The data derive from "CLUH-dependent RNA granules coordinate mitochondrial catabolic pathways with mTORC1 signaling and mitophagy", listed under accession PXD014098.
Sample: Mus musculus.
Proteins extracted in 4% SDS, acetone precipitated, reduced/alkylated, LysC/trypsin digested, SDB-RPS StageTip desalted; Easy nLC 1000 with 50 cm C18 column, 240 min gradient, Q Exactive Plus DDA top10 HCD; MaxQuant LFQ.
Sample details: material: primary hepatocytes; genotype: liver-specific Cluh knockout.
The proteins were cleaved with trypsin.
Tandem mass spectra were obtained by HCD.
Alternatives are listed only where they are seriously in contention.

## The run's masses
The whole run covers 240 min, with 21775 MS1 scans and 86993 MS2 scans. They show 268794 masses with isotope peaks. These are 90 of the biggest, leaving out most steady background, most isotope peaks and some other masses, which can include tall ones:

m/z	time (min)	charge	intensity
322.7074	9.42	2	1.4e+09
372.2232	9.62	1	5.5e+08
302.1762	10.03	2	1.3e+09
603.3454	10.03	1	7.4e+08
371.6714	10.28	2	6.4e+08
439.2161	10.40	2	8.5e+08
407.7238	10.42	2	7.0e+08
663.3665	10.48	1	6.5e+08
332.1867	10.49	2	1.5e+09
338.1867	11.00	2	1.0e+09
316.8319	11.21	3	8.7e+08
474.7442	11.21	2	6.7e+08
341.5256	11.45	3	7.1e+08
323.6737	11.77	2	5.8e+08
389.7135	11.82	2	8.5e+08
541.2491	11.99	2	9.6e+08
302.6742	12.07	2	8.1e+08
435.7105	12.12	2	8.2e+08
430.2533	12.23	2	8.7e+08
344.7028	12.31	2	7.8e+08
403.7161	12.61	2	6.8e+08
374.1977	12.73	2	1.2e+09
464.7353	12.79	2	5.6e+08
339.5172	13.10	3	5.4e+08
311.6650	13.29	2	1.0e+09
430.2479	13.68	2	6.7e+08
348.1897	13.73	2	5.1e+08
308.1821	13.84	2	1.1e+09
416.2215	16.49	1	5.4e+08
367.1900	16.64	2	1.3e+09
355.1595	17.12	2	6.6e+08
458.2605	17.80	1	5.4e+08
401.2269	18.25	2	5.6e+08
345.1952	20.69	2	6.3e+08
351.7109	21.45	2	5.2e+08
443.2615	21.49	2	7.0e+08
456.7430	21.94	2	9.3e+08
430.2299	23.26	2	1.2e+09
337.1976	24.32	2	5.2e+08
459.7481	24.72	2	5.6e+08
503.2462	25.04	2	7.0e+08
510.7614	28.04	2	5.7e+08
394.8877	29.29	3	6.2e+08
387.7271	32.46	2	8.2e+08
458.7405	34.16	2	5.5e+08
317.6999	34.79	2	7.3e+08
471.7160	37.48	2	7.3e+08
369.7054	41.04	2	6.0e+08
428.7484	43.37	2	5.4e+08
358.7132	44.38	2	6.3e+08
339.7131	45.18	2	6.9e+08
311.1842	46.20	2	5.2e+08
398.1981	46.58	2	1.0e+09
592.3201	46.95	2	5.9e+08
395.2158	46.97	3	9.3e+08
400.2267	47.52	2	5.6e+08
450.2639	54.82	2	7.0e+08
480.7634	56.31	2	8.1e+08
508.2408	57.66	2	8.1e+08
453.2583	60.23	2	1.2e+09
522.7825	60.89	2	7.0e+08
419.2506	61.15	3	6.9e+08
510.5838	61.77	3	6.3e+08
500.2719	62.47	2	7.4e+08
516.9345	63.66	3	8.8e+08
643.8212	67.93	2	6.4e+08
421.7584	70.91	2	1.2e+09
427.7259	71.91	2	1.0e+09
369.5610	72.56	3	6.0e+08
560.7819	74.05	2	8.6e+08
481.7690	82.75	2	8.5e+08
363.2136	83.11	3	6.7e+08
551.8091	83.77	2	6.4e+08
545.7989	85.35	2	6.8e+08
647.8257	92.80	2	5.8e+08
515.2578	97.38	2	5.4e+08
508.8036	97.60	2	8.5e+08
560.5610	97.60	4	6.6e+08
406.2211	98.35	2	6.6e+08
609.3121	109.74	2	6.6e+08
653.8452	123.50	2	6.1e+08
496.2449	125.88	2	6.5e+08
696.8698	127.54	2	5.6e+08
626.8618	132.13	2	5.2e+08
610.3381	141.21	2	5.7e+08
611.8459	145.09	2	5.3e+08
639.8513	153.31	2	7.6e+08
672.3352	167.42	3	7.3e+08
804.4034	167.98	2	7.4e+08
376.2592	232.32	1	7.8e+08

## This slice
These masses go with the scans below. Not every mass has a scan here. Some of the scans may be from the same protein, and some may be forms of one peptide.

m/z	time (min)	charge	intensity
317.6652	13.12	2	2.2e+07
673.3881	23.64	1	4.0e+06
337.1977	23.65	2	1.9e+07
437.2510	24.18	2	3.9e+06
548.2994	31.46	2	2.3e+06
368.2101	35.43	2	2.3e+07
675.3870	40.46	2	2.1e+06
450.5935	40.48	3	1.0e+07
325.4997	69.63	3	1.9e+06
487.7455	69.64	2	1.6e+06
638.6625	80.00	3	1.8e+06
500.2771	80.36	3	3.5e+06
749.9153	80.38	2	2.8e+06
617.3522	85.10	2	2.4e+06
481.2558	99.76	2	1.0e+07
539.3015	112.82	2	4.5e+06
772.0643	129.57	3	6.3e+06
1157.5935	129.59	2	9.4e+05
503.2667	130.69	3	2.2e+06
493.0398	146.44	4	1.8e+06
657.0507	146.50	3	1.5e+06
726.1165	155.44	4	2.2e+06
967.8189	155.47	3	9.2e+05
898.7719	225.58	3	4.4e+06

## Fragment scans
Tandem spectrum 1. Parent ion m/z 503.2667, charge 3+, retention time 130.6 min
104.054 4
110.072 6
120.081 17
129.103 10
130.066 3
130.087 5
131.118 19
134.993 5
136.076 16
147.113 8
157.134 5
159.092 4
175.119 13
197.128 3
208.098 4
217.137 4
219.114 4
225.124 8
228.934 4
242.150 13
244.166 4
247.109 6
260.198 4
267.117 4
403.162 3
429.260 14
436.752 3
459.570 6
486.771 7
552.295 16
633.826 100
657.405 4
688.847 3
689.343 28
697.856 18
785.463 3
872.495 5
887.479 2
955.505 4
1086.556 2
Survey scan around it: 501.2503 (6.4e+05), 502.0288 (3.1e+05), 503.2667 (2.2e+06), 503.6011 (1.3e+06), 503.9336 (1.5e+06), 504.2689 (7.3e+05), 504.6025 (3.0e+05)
Putative peptide: LQYMDNIRWIR [99%]
Identified fragments:
  104.054 Imm-M
  136.076 Imm-Y
  159.092 Imm-W
  175.119 y1
  225.124 b2-NH3
  242.150 b2
  429.260 y6^2
  486.771 y7^2
  552.295 y8^2
  633.826 y9^2
  688.847 y10-H2O^2
  689.343 y10-NH3^2
  697.856 y10^2
  955.505 y7-NH3
  1086.556 y8-NH3

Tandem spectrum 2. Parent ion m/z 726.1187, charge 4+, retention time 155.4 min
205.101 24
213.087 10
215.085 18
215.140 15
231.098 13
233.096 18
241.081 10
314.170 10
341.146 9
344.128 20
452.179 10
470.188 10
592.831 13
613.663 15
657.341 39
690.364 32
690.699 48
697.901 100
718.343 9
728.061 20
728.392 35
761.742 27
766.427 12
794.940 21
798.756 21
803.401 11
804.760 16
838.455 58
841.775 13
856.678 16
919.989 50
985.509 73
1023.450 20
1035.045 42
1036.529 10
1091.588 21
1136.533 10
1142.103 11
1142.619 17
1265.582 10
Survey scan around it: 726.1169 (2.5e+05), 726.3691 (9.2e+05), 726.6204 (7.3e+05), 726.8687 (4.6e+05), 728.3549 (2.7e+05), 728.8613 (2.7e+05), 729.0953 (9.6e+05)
Putative peptide: MTEEQTLVMYSGHPLGLFPSSPRAPR [90%]
Identified fragments:
  205.101 a2
  213.087 int TE-H2O
  215.085 b2-H2O
  215.140 int TL
  231.098 int TE
  233.096 b2
  344.128 b3-H2O
  592.831 y11^2
  613.663 y17^3
  657.341 y18^3
  690.364 y19^3
  690.699 y19^3 iso1
  697.901 y13^2
  728.061 y20^3
  728.392 y20^3 iso1
  761.742 y21^3
  766.427 y14^2
  794.940 y15^2
  838.455 y16^2
  919.989 y17^2
  985.509 y18^2
  1035.045 y19^2
  1091.588 y20^2
  1142.103 y21^2

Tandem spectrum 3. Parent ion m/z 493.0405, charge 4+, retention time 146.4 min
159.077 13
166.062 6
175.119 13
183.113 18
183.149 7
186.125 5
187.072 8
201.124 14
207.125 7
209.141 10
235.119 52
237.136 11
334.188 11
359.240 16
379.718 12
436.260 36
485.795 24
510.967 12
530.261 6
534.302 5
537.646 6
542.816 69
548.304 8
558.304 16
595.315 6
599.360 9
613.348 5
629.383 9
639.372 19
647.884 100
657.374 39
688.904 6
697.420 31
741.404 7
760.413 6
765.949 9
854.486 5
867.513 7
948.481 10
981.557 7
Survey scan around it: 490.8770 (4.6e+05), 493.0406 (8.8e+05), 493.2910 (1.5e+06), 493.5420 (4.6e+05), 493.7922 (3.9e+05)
Putative peptide: EVLPHVPLNVIQRDLAR [99%]
Identified fragments:
  175.119 y1
  201.124 a2
  207.125 int PH-CO
  209.141 int HV-CO
  235.119 int PH
  237.136 int HV
  334.188 int PHV
  359.240 y3
  379.718 y6^2
  436.260 y7^2
  485.795 y8^2
  510.967 y13^3
  534.302 y9-NH3^2
  542.816 y9^2
  558.304 b5-H2O
  599.360 y10^2
  613.348 y5-NH3
  639.372 y11-NH3^2
  647.884 y11^2
  657.374 b6-H2O
  688.904 y12-NH3^2
  697.420 y12^2
  741.404 y6-NH3
  765.949 y13^2
  854.486 y7-NH3
  867.513 b8-H2O
  981.557 b9-H2O

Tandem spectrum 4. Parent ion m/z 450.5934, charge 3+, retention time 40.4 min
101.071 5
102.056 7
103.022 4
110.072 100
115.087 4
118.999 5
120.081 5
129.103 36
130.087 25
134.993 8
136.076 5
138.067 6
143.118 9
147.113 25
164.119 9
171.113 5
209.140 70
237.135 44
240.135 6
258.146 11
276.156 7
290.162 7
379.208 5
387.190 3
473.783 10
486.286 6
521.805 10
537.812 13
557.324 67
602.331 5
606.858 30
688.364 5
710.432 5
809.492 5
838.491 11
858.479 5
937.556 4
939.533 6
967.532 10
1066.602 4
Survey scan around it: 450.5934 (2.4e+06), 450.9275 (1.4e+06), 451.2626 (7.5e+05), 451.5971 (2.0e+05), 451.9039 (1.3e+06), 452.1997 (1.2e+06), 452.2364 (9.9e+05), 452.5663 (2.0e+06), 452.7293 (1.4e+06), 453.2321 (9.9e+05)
Putative peptide: HVAAINRLAQEK [99%]
Identified fragments:
  101.071 Imm-Q
  102.056 Imm-E
  110.072 Imm-H
  129.103 y1-H2O
  130.087 y1-NH3
  143.118 int VA-CO
  147.113 y1
  171.113 int VA
  209.140 a2
  237.135 b2
  258.146 y2-H2O
  276.156 y2
  290.162 b3-H2O
  379.208 b4
  387.190 y3-NH3
  473.783 b9^2
  486.286 y8^2
  521.805 y9^2
  537.812 b10^2
  557.324 y10^2
  602.331 b11^2
  606.858 y11^2
  858.479 y7

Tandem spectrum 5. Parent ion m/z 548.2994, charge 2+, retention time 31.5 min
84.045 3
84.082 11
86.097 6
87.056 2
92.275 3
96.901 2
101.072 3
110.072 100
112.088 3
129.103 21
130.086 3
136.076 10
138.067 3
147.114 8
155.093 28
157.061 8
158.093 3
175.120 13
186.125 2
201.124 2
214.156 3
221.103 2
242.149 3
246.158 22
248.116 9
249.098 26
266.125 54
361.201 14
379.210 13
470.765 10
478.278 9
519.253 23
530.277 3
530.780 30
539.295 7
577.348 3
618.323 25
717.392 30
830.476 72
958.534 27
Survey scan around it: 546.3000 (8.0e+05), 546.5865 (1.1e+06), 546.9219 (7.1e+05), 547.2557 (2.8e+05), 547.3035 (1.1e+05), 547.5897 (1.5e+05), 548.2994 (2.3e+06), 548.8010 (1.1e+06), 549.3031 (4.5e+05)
Putative peptide: HQLVVGSQ(+0.98)AR [85%]
Identified fragments:
  84.045 Imm-Q-NH3
  86.097 Imm-L/I
  101.072 Imm-Q
  110.072 Imm-H
  112.088 Imm-R-NH3
  158.093 y1-NH3
  175.120 y1
  214.156 int QL-CO
  242.149 int QL
  246.158 y2
  248.116 b2-H2O
  249.098 b2-NH3
  266.125 b2
  361.201 b7^2
  379.210 b3
  470.765 y9-H2O^2
  478.278 b4
  519.253 y5
  539.295 precursor-H2O^2
  577.348 b5
  618.323 y6
  717.392 y7
  830.476 y8
  958.534 y9

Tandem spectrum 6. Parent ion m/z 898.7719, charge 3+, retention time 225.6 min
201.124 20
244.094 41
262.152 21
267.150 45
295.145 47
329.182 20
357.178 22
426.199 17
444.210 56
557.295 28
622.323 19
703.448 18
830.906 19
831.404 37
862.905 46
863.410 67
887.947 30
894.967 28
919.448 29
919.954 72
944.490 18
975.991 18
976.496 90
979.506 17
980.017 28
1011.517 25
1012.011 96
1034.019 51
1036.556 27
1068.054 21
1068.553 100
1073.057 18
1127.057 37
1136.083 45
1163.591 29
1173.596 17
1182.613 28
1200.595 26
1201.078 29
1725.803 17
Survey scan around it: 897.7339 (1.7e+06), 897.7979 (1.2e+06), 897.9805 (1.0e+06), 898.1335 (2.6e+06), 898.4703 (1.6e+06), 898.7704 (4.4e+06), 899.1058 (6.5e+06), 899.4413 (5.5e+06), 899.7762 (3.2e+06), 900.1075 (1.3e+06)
Putative peptide: FFFWDYGNAFLLEAQRAGADVEK [90%]
Identified fragments:
  244.094 int GAD
  267.150 a2
  295.145 b2
  894.967 y17^2
  976.496 y18^2
  1034.019 y19^2
  1127.057 y20^2
  1173.596 y11
  1200.595 y21^2
  1201.078 b21-H2O^2
Probably mixed in: SLQDIIAILGM(+15.99)DELSEEDKLTVSR/3 at m/z 897.80, with b2 201.124, y2 262.152, b3 329.182, b4 444.210, b5 557.295, y6 703.448, y10 1163.591

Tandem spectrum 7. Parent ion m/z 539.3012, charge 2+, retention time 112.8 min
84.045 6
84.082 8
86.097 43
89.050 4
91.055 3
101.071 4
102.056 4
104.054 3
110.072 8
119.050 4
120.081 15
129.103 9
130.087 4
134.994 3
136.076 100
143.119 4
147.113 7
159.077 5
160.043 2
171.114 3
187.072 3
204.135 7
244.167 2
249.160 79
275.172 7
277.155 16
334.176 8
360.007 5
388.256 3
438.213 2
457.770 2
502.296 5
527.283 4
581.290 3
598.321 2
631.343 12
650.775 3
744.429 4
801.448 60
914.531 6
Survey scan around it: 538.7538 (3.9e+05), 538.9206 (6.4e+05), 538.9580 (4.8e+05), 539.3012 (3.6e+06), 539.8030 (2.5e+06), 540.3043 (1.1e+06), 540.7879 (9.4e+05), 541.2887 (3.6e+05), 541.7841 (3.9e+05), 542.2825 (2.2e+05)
Putative peptide: YLGIENLAGK [99%]
Identified fragments:
  84.045 Imm-E-H2O
  84.082 Imm-K-NH3
  86.097 Imm-L/I
  102.056 Imm-E
  129.103 y1-H2O
  130.087 y1-NH3
  136.076 Imm-Y
  143.119 int LG-CO
  147.113 y1
  171.114 int LG
  204.135 y2
  249.160 a2
  275.172 y3
  277.155 b2
  334.176 b3
  388.256 y4
  457.770 y9^2
  502.296 y5
  631.343 y6
  744.429 y7
  801.448 y8
  914.531 y9

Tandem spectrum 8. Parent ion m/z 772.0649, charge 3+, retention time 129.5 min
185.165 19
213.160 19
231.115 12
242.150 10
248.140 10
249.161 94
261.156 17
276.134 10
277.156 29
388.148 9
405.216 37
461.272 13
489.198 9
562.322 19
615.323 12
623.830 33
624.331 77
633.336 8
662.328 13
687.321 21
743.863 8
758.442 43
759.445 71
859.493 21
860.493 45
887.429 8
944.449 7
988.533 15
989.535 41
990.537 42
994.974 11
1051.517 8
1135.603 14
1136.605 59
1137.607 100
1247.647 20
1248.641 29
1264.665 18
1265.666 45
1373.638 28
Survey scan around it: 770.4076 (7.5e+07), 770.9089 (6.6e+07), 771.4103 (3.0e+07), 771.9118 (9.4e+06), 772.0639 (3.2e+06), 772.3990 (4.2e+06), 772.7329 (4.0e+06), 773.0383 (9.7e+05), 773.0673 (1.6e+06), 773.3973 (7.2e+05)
Putative peptide: LVITNGMVIPNYSSRTEYEK [90%]
Identified fragments:
  185.165 a2
  213.160 b2
  687.321 y11^2
  743.863 y12^2
  887.429 y15^2
  944.449 y16^2
  994.974 y17^2
  1051.517 y18^2
  1373.638 y11

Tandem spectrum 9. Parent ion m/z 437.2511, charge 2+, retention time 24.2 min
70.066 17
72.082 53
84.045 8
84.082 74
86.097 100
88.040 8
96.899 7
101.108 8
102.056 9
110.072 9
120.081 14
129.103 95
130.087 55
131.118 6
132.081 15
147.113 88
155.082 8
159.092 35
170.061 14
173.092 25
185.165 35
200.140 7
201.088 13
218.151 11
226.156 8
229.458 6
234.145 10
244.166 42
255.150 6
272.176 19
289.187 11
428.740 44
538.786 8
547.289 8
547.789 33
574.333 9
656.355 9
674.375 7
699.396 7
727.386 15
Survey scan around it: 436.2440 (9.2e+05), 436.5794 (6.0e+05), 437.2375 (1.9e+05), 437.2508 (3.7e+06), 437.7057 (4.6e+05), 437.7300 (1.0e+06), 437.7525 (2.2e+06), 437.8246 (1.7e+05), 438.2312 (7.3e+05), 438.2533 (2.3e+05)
Putative peptide: WIREAAK [70%]
Identified fragments:
  84.045 Imm-E-H2O
  84.082 Imm-K-NH3
  86.097 Imm-L/I
  101.108 Imm-K
  102.056 Imm-E
  129.103 y1-H2O
  130.087 y1-NH3
  147.113 y1
  159.092 Imm-W
  173.092 int EA-CO
  200.140 y2-H2O
  201.088 int EA
  218.151 y2
  272.176 a2
  289.187 y3
  428.740 precursor-NH3^2
  574.333 y5
  656.355 b5
  699.396 a6
  727.386 b6

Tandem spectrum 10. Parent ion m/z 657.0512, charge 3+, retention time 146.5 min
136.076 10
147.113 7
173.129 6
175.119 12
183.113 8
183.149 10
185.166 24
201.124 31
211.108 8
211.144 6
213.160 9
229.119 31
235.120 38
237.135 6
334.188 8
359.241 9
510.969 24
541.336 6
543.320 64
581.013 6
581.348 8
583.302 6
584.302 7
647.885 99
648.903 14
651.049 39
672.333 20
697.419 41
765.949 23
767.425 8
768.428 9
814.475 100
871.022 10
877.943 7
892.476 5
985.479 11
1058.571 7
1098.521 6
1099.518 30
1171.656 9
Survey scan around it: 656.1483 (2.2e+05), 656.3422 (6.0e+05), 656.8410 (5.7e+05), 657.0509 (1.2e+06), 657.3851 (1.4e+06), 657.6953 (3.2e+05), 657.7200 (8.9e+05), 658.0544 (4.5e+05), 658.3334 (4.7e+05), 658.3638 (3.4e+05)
Same neutral mass as scan 3, at another charge and at about the same time. The peaks in common include that scan's y1, y3, y11^2, y12^2 and y13^2.
Putative peptide: EVLPHVPLNVIQRDLAR [90%]
Identified fragments:
  175.119 y1
  183.149 int LP-CO
  185.166 int VL-CO
  201.124 a2
  211.108 b2-H2O
  211.144 int LP
  213.160 int VL
  229.119 b2
  235.120 int PH
  237.135 int HV
  334.188 int PHV
  359.241 y3
  543.320 y14^3
  581.013 y15^3
  581.348 y15^3 iso1
  647.885 y11^2
  651.049 precursor-H2O^3
  697.419 y12^2
  765.949 y13^2
  814.475 y14^2
  871.022 y15^2

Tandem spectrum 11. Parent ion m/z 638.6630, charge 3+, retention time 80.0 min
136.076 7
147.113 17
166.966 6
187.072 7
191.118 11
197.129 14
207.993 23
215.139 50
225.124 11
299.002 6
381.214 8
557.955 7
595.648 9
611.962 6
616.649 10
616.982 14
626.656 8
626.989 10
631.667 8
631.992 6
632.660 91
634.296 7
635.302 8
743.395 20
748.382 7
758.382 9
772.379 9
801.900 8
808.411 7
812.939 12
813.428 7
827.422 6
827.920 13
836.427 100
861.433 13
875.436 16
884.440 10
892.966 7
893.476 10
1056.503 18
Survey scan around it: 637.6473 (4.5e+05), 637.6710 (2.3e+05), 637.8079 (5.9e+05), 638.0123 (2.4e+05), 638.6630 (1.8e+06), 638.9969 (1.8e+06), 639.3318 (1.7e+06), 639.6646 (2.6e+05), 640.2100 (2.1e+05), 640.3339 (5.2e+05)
Putative peptide: ELGEVRVQYTSRDSFK [90%]
Identified fragments:
  136.076 Imm-Y
  147.113 y1
  187.072 int GE
  215.139 a2
  225.124 b2-H2O
  381.214 y3
  557.955 y14^3
  595.648 y15^3
  632.660 precursor-H2O^3
  743.395 y12^2
  758.382 b13-H2O^2
  801.900 b14-H2O^2
  827.422 y14-H2O^2
  827.920 y14-NH3^2
  836.427 y14^2
  875.436 b15-H2O^2
  884.440 b15^2
  892.966 y15^2
  893.476 y15^2 iso1

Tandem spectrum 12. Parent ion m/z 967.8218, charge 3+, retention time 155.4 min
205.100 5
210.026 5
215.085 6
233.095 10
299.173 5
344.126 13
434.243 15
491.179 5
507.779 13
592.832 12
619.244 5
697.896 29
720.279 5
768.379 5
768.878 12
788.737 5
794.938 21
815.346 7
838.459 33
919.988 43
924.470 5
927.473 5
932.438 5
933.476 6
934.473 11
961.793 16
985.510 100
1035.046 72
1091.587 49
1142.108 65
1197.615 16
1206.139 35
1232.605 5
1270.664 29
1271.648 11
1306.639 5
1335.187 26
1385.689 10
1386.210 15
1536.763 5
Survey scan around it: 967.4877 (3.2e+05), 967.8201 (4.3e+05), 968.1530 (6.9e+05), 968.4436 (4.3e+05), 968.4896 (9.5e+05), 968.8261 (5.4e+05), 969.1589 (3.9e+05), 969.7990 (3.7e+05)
Same neutral mass as scan 2, in a different charge state and at about the same time. The peaks in common include scan 2's y13^2, y15^2, y16^2, y17^2, y18^2, y19^2, y20^2 and y21^2.
Putative peptide: MTEEQTLVMYSGHPLGLFPSSPRAPR [99%]
Identified fragments:
  205.100 a2
  215.085 b2-H2O
  233.095 b2
  344.126 b3-H2O
  434.243 y8^2
  491.179 b4
  507.779 y9^2
  592.832 y11^2
  619.244 b5
  697.896 y13^2
  720.279 b6
  794.938 y15^2
  815.346 b7-H2O
  838.459 y16^2
  919.988 y17^2
  932.438 b8
  985.510 y18^2
  1035.046 y19^2
  1091.587 y20^2
  1142.108 y21^2
  1197.615 y22-NH3^2
  1206.139 y22^2
  1270.664 y23^2
  1306.639 b24-H2O^2
  1335.187 y24^2
  1385.689 y25^2

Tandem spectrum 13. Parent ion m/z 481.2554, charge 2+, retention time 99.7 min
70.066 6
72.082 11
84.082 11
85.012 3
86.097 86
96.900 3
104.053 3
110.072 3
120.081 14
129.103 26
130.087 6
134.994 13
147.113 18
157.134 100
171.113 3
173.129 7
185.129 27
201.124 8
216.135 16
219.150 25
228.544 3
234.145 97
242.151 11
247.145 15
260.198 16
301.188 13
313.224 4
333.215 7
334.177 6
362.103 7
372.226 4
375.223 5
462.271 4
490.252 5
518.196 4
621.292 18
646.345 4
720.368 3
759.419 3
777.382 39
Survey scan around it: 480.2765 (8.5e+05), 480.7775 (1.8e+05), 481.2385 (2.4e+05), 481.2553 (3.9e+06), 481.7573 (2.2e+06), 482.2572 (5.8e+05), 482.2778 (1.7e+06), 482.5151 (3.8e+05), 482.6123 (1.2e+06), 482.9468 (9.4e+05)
Putative peptide: ALGVMDDLK [99%]
Identified fragments:
  72.082 Imm-V
  84.082 Imm-K-NH3
  86.097 Imm-L/I
  104.053 Imm-M
  129.103 y1-H2O
  130.087 y1-NH3
  147.113 y1
  157.134 a2
  171.113 int LG
  185.129 b2
  242.151 b3
  260.198 y2
  362.103 int MDD
  375.223 y3
  490.252 y4
  621.292 y5
  720.368 y6
  777.382 y7

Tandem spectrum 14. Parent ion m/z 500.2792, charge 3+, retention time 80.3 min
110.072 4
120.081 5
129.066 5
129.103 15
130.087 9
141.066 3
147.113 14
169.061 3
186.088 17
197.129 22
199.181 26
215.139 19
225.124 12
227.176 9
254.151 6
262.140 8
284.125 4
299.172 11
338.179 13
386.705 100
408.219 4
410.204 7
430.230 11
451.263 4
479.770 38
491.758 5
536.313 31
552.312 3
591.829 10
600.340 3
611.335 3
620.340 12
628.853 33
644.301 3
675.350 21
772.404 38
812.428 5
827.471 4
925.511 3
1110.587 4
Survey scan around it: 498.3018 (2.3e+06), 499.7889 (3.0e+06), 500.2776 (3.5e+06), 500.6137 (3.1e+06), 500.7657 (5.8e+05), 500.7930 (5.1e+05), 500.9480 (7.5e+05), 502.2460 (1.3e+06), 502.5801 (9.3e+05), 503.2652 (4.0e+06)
Putative peptide: ELGQIGTRLTPADK [99%]
Identified fragments:
  129.103 y1-H2O
  130.087 y1-NH3
  147.113 y1
  215.139 a2
  225.124 b2-H2O
  262.140 y2
  284.125 int PAD
  299.172 int LGQ
  410.204 b4-H2O
  430.230 y4
  451.263 y8^2
  479.770 y9^2
  536.313 y10^2
  591.829 y11-NH3^2
  600.340 y11^2
  620.340 y12-NH3^2
  628.853 y12^2

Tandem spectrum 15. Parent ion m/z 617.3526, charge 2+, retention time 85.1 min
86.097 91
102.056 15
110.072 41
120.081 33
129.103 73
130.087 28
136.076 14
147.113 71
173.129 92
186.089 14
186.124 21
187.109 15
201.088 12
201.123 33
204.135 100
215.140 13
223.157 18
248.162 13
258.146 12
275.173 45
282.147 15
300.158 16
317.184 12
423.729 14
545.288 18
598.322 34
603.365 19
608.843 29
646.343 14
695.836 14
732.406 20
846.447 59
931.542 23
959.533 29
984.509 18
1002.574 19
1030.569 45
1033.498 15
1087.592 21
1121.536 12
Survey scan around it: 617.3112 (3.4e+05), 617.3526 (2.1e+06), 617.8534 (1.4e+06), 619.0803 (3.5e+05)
Against scan 7, this peptide measures about 156.10 Da heavier. Shared peaks include that scan's y1, y2 and y3.
Putative peptide: RYLGIENLAGK [99%]
Identified fragments:
  86.097 Imm-L/I
  102.056 Imm-E
  129.103 y1-H2O
  130.087 y1-NH3
  136.076 Imm-Y
  147.113 y1
  186.124 y2-H2O
  187.109 y2-NH3
  204.135 y2
  258.146 y3-NH3
  275.173 y3
  282.147 int GIE-H2O
  300.158 int GIE
  423.729 b7^2
  603.365 b5
  608.843 precursor-NH3^2
  732.406 b6
  846.447 b7
  931.542 a8
  959.533 b8
  1002.574 a9
  1030.569 b9
  1087.592 b10

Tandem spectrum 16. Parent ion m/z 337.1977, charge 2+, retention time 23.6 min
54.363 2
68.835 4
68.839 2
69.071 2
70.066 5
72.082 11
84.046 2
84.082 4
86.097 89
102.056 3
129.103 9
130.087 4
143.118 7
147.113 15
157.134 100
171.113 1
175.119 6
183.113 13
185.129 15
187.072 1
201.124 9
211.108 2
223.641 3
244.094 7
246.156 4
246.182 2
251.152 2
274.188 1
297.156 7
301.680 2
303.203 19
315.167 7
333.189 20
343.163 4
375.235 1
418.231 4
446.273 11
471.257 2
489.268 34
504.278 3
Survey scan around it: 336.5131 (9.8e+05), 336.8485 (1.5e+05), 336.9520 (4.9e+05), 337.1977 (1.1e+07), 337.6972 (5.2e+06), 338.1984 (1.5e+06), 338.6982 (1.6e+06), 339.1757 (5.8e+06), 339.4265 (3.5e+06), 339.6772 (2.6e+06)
Putative peptide: AIADGVK [95%]
Identified fragments:
  72.082 Imm-V
  84.082 Imm-K-NH3
  86.097 Imm-L/I
  129.103 y1-H2O
  130.087 y1-NH3
  147.113 y1
  157.134 a2
  185.129 b2
  187.072 int AD
  244.094 int ADG
  246.182 y2
  301.680 y6^2
  303.203 y3
  343.163 int ADGV
  418.231 y4
  471.257 y5-H2O
  489.268 y5

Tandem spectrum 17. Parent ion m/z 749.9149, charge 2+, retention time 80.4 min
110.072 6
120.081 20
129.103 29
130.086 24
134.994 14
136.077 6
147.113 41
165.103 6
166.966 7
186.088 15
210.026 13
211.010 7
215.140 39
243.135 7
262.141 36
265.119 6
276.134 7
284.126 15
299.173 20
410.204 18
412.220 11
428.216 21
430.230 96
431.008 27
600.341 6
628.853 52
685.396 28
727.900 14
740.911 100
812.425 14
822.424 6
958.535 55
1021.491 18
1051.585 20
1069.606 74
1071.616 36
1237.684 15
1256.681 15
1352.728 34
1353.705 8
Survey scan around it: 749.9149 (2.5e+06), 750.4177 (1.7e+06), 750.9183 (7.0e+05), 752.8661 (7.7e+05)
The same neutral mass as scan 14, in a different charge state and at about the same time. The peaks in common include scan 14's y1, y2, y4, y11^2 and y12^2.
Putative peptide: ELGQIGTRLTPADK [99%]
Identified fragments:
  129.103 y1-H2O
  130.086 y1-NH3
  147.113 y1
  186.088 int GQ
  215.140 a2
  243.135 b2
  262.141 y2
  284.126 int PAD
  299.173 int LGQ
  410.204 b4-H2O
  412.220 y4-H2O
  428.216 b4
  430.230 y4
  600.341 y11^2
  628.853 y12^2
  685.396 y13^2
  740.911 precursor-H2O^2
  958.535 y9
  1051.585 b10-H2O
  1069.606 b10
  1071.616 y10
  1237.684 b12
  1352.728 b13

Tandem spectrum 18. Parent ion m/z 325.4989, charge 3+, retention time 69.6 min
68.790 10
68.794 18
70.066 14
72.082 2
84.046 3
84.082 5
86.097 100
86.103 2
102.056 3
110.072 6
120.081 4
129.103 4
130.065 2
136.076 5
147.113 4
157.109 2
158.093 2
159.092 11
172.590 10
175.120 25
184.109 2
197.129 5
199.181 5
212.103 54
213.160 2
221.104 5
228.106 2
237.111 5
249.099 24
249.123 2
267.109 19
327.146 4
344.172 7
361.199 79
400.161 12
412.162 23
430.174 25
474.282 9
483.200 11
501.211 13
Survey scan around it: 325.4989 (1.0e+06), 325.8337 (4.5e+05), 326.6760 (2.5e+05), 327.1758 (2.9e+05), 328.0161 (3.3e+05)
Putative peptide: EHYALWR [99%]
Identified fragments:
  84.046 Imm-E-H2O
  86.097 Imm-L/I
  102.056 a1
  110.072 Imm-H
  136.076 Imm-Y
  157.109 y1-H2O
  158.093 y1-NH3
  159.092 Imm-W
  172.590 y2-NH3^2
  175.120 y1
  249.099 b2-H2O
  267.109 b2
  344.172 y2-NH3
  361.199 y2
  412.162 b3-H2O
  430.174 b3
  474.282 y3
  483.200 b4-H2O
  501.211 b4

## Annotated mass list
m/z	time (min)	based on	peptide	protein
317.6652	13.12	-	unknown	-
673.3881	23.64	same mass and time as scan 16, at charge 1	AIADGVK	Uroc1
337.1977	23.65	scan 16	AIADGVK	Uroc1
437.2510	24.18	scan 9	WIREAAK (uncertain)	Uroc1, if the peptide is right
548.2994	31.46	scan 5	HQLVVGSQ(+0.98)AR	Uroc1
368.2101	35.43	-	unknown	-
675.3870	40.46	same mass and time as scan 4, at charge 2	HVAAINRLAQEK	Uroc1
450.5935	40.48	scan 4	HVAAINRLAQEK	Uroc1
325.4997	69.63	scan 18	EHYALWR	Mgat1
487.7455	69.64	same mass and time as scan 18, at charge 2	EHYALWR	Mgat1
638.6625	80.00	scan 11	ELGEVRVQYTSRDSFK	Mgat1
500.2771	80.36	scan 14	ELGQIGTRLTPADK	Aup1
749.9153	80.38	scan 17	ELGQIGTRLTPADK	Aup1
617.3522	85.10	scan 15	RYLGIENLAGK	Uroc1
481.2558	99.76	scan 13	ALGVMDDLK	Mgat1
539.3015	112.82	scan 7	YLGIENLAGK	Uroc1
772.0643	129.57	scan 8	LVITNGMVIPNYSSRTEYEK	Uroc1
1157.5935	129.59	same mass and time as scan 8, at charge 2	LVITNGMVIPNYSSRTEYEK	Uroc1
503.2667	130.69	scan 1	LQYMDNIRWIR	Uroc1
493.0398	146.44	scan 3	EVLPHVPLNVIQRDLAR	Aup1
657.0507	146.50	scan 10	EVLPHVPLNVIQRDLAR	Aup1
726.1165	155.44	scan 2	MTEEQTLVMYSGHPLGLFPSSPRAPR	Uroc1
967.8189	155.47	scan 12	MTEEQTLVMYSGHPLGLFPSSPRAPR	Uroc1
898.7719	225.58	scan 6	FFFWDYGNAFLLEAQRAGADVEK	Uroc1

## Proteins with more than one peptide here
- Scans 1, 2, 4, 5, 6, 7, 8, 12, 15 and 16: 9 peptides of Urocanate hydratase (Uroc1, Q8VC12). These scans cover residues 148-193, 232-242, 386-420, 475-481, 486-496 and 501-510 of its 676 residues. Scan 9 may belong here too.
- Scans 3, 10, 14 and 17: 2 peptides of Lipid droplet-regulating VLDL assembly factor AUP1 (Aup1, P70295). These scans cover residues 251-264 and 306-322 of its 410 residues.
- Scans 11, 13 and 18: 3 peptides of Alpha-1,3-mannosyl-glycoprotein 2-beta-N-acetylglucosaminyltransferase (Mgat1, P27808). These scans cover residues 77-83, 382-397 and 402-410 of its 447 residues.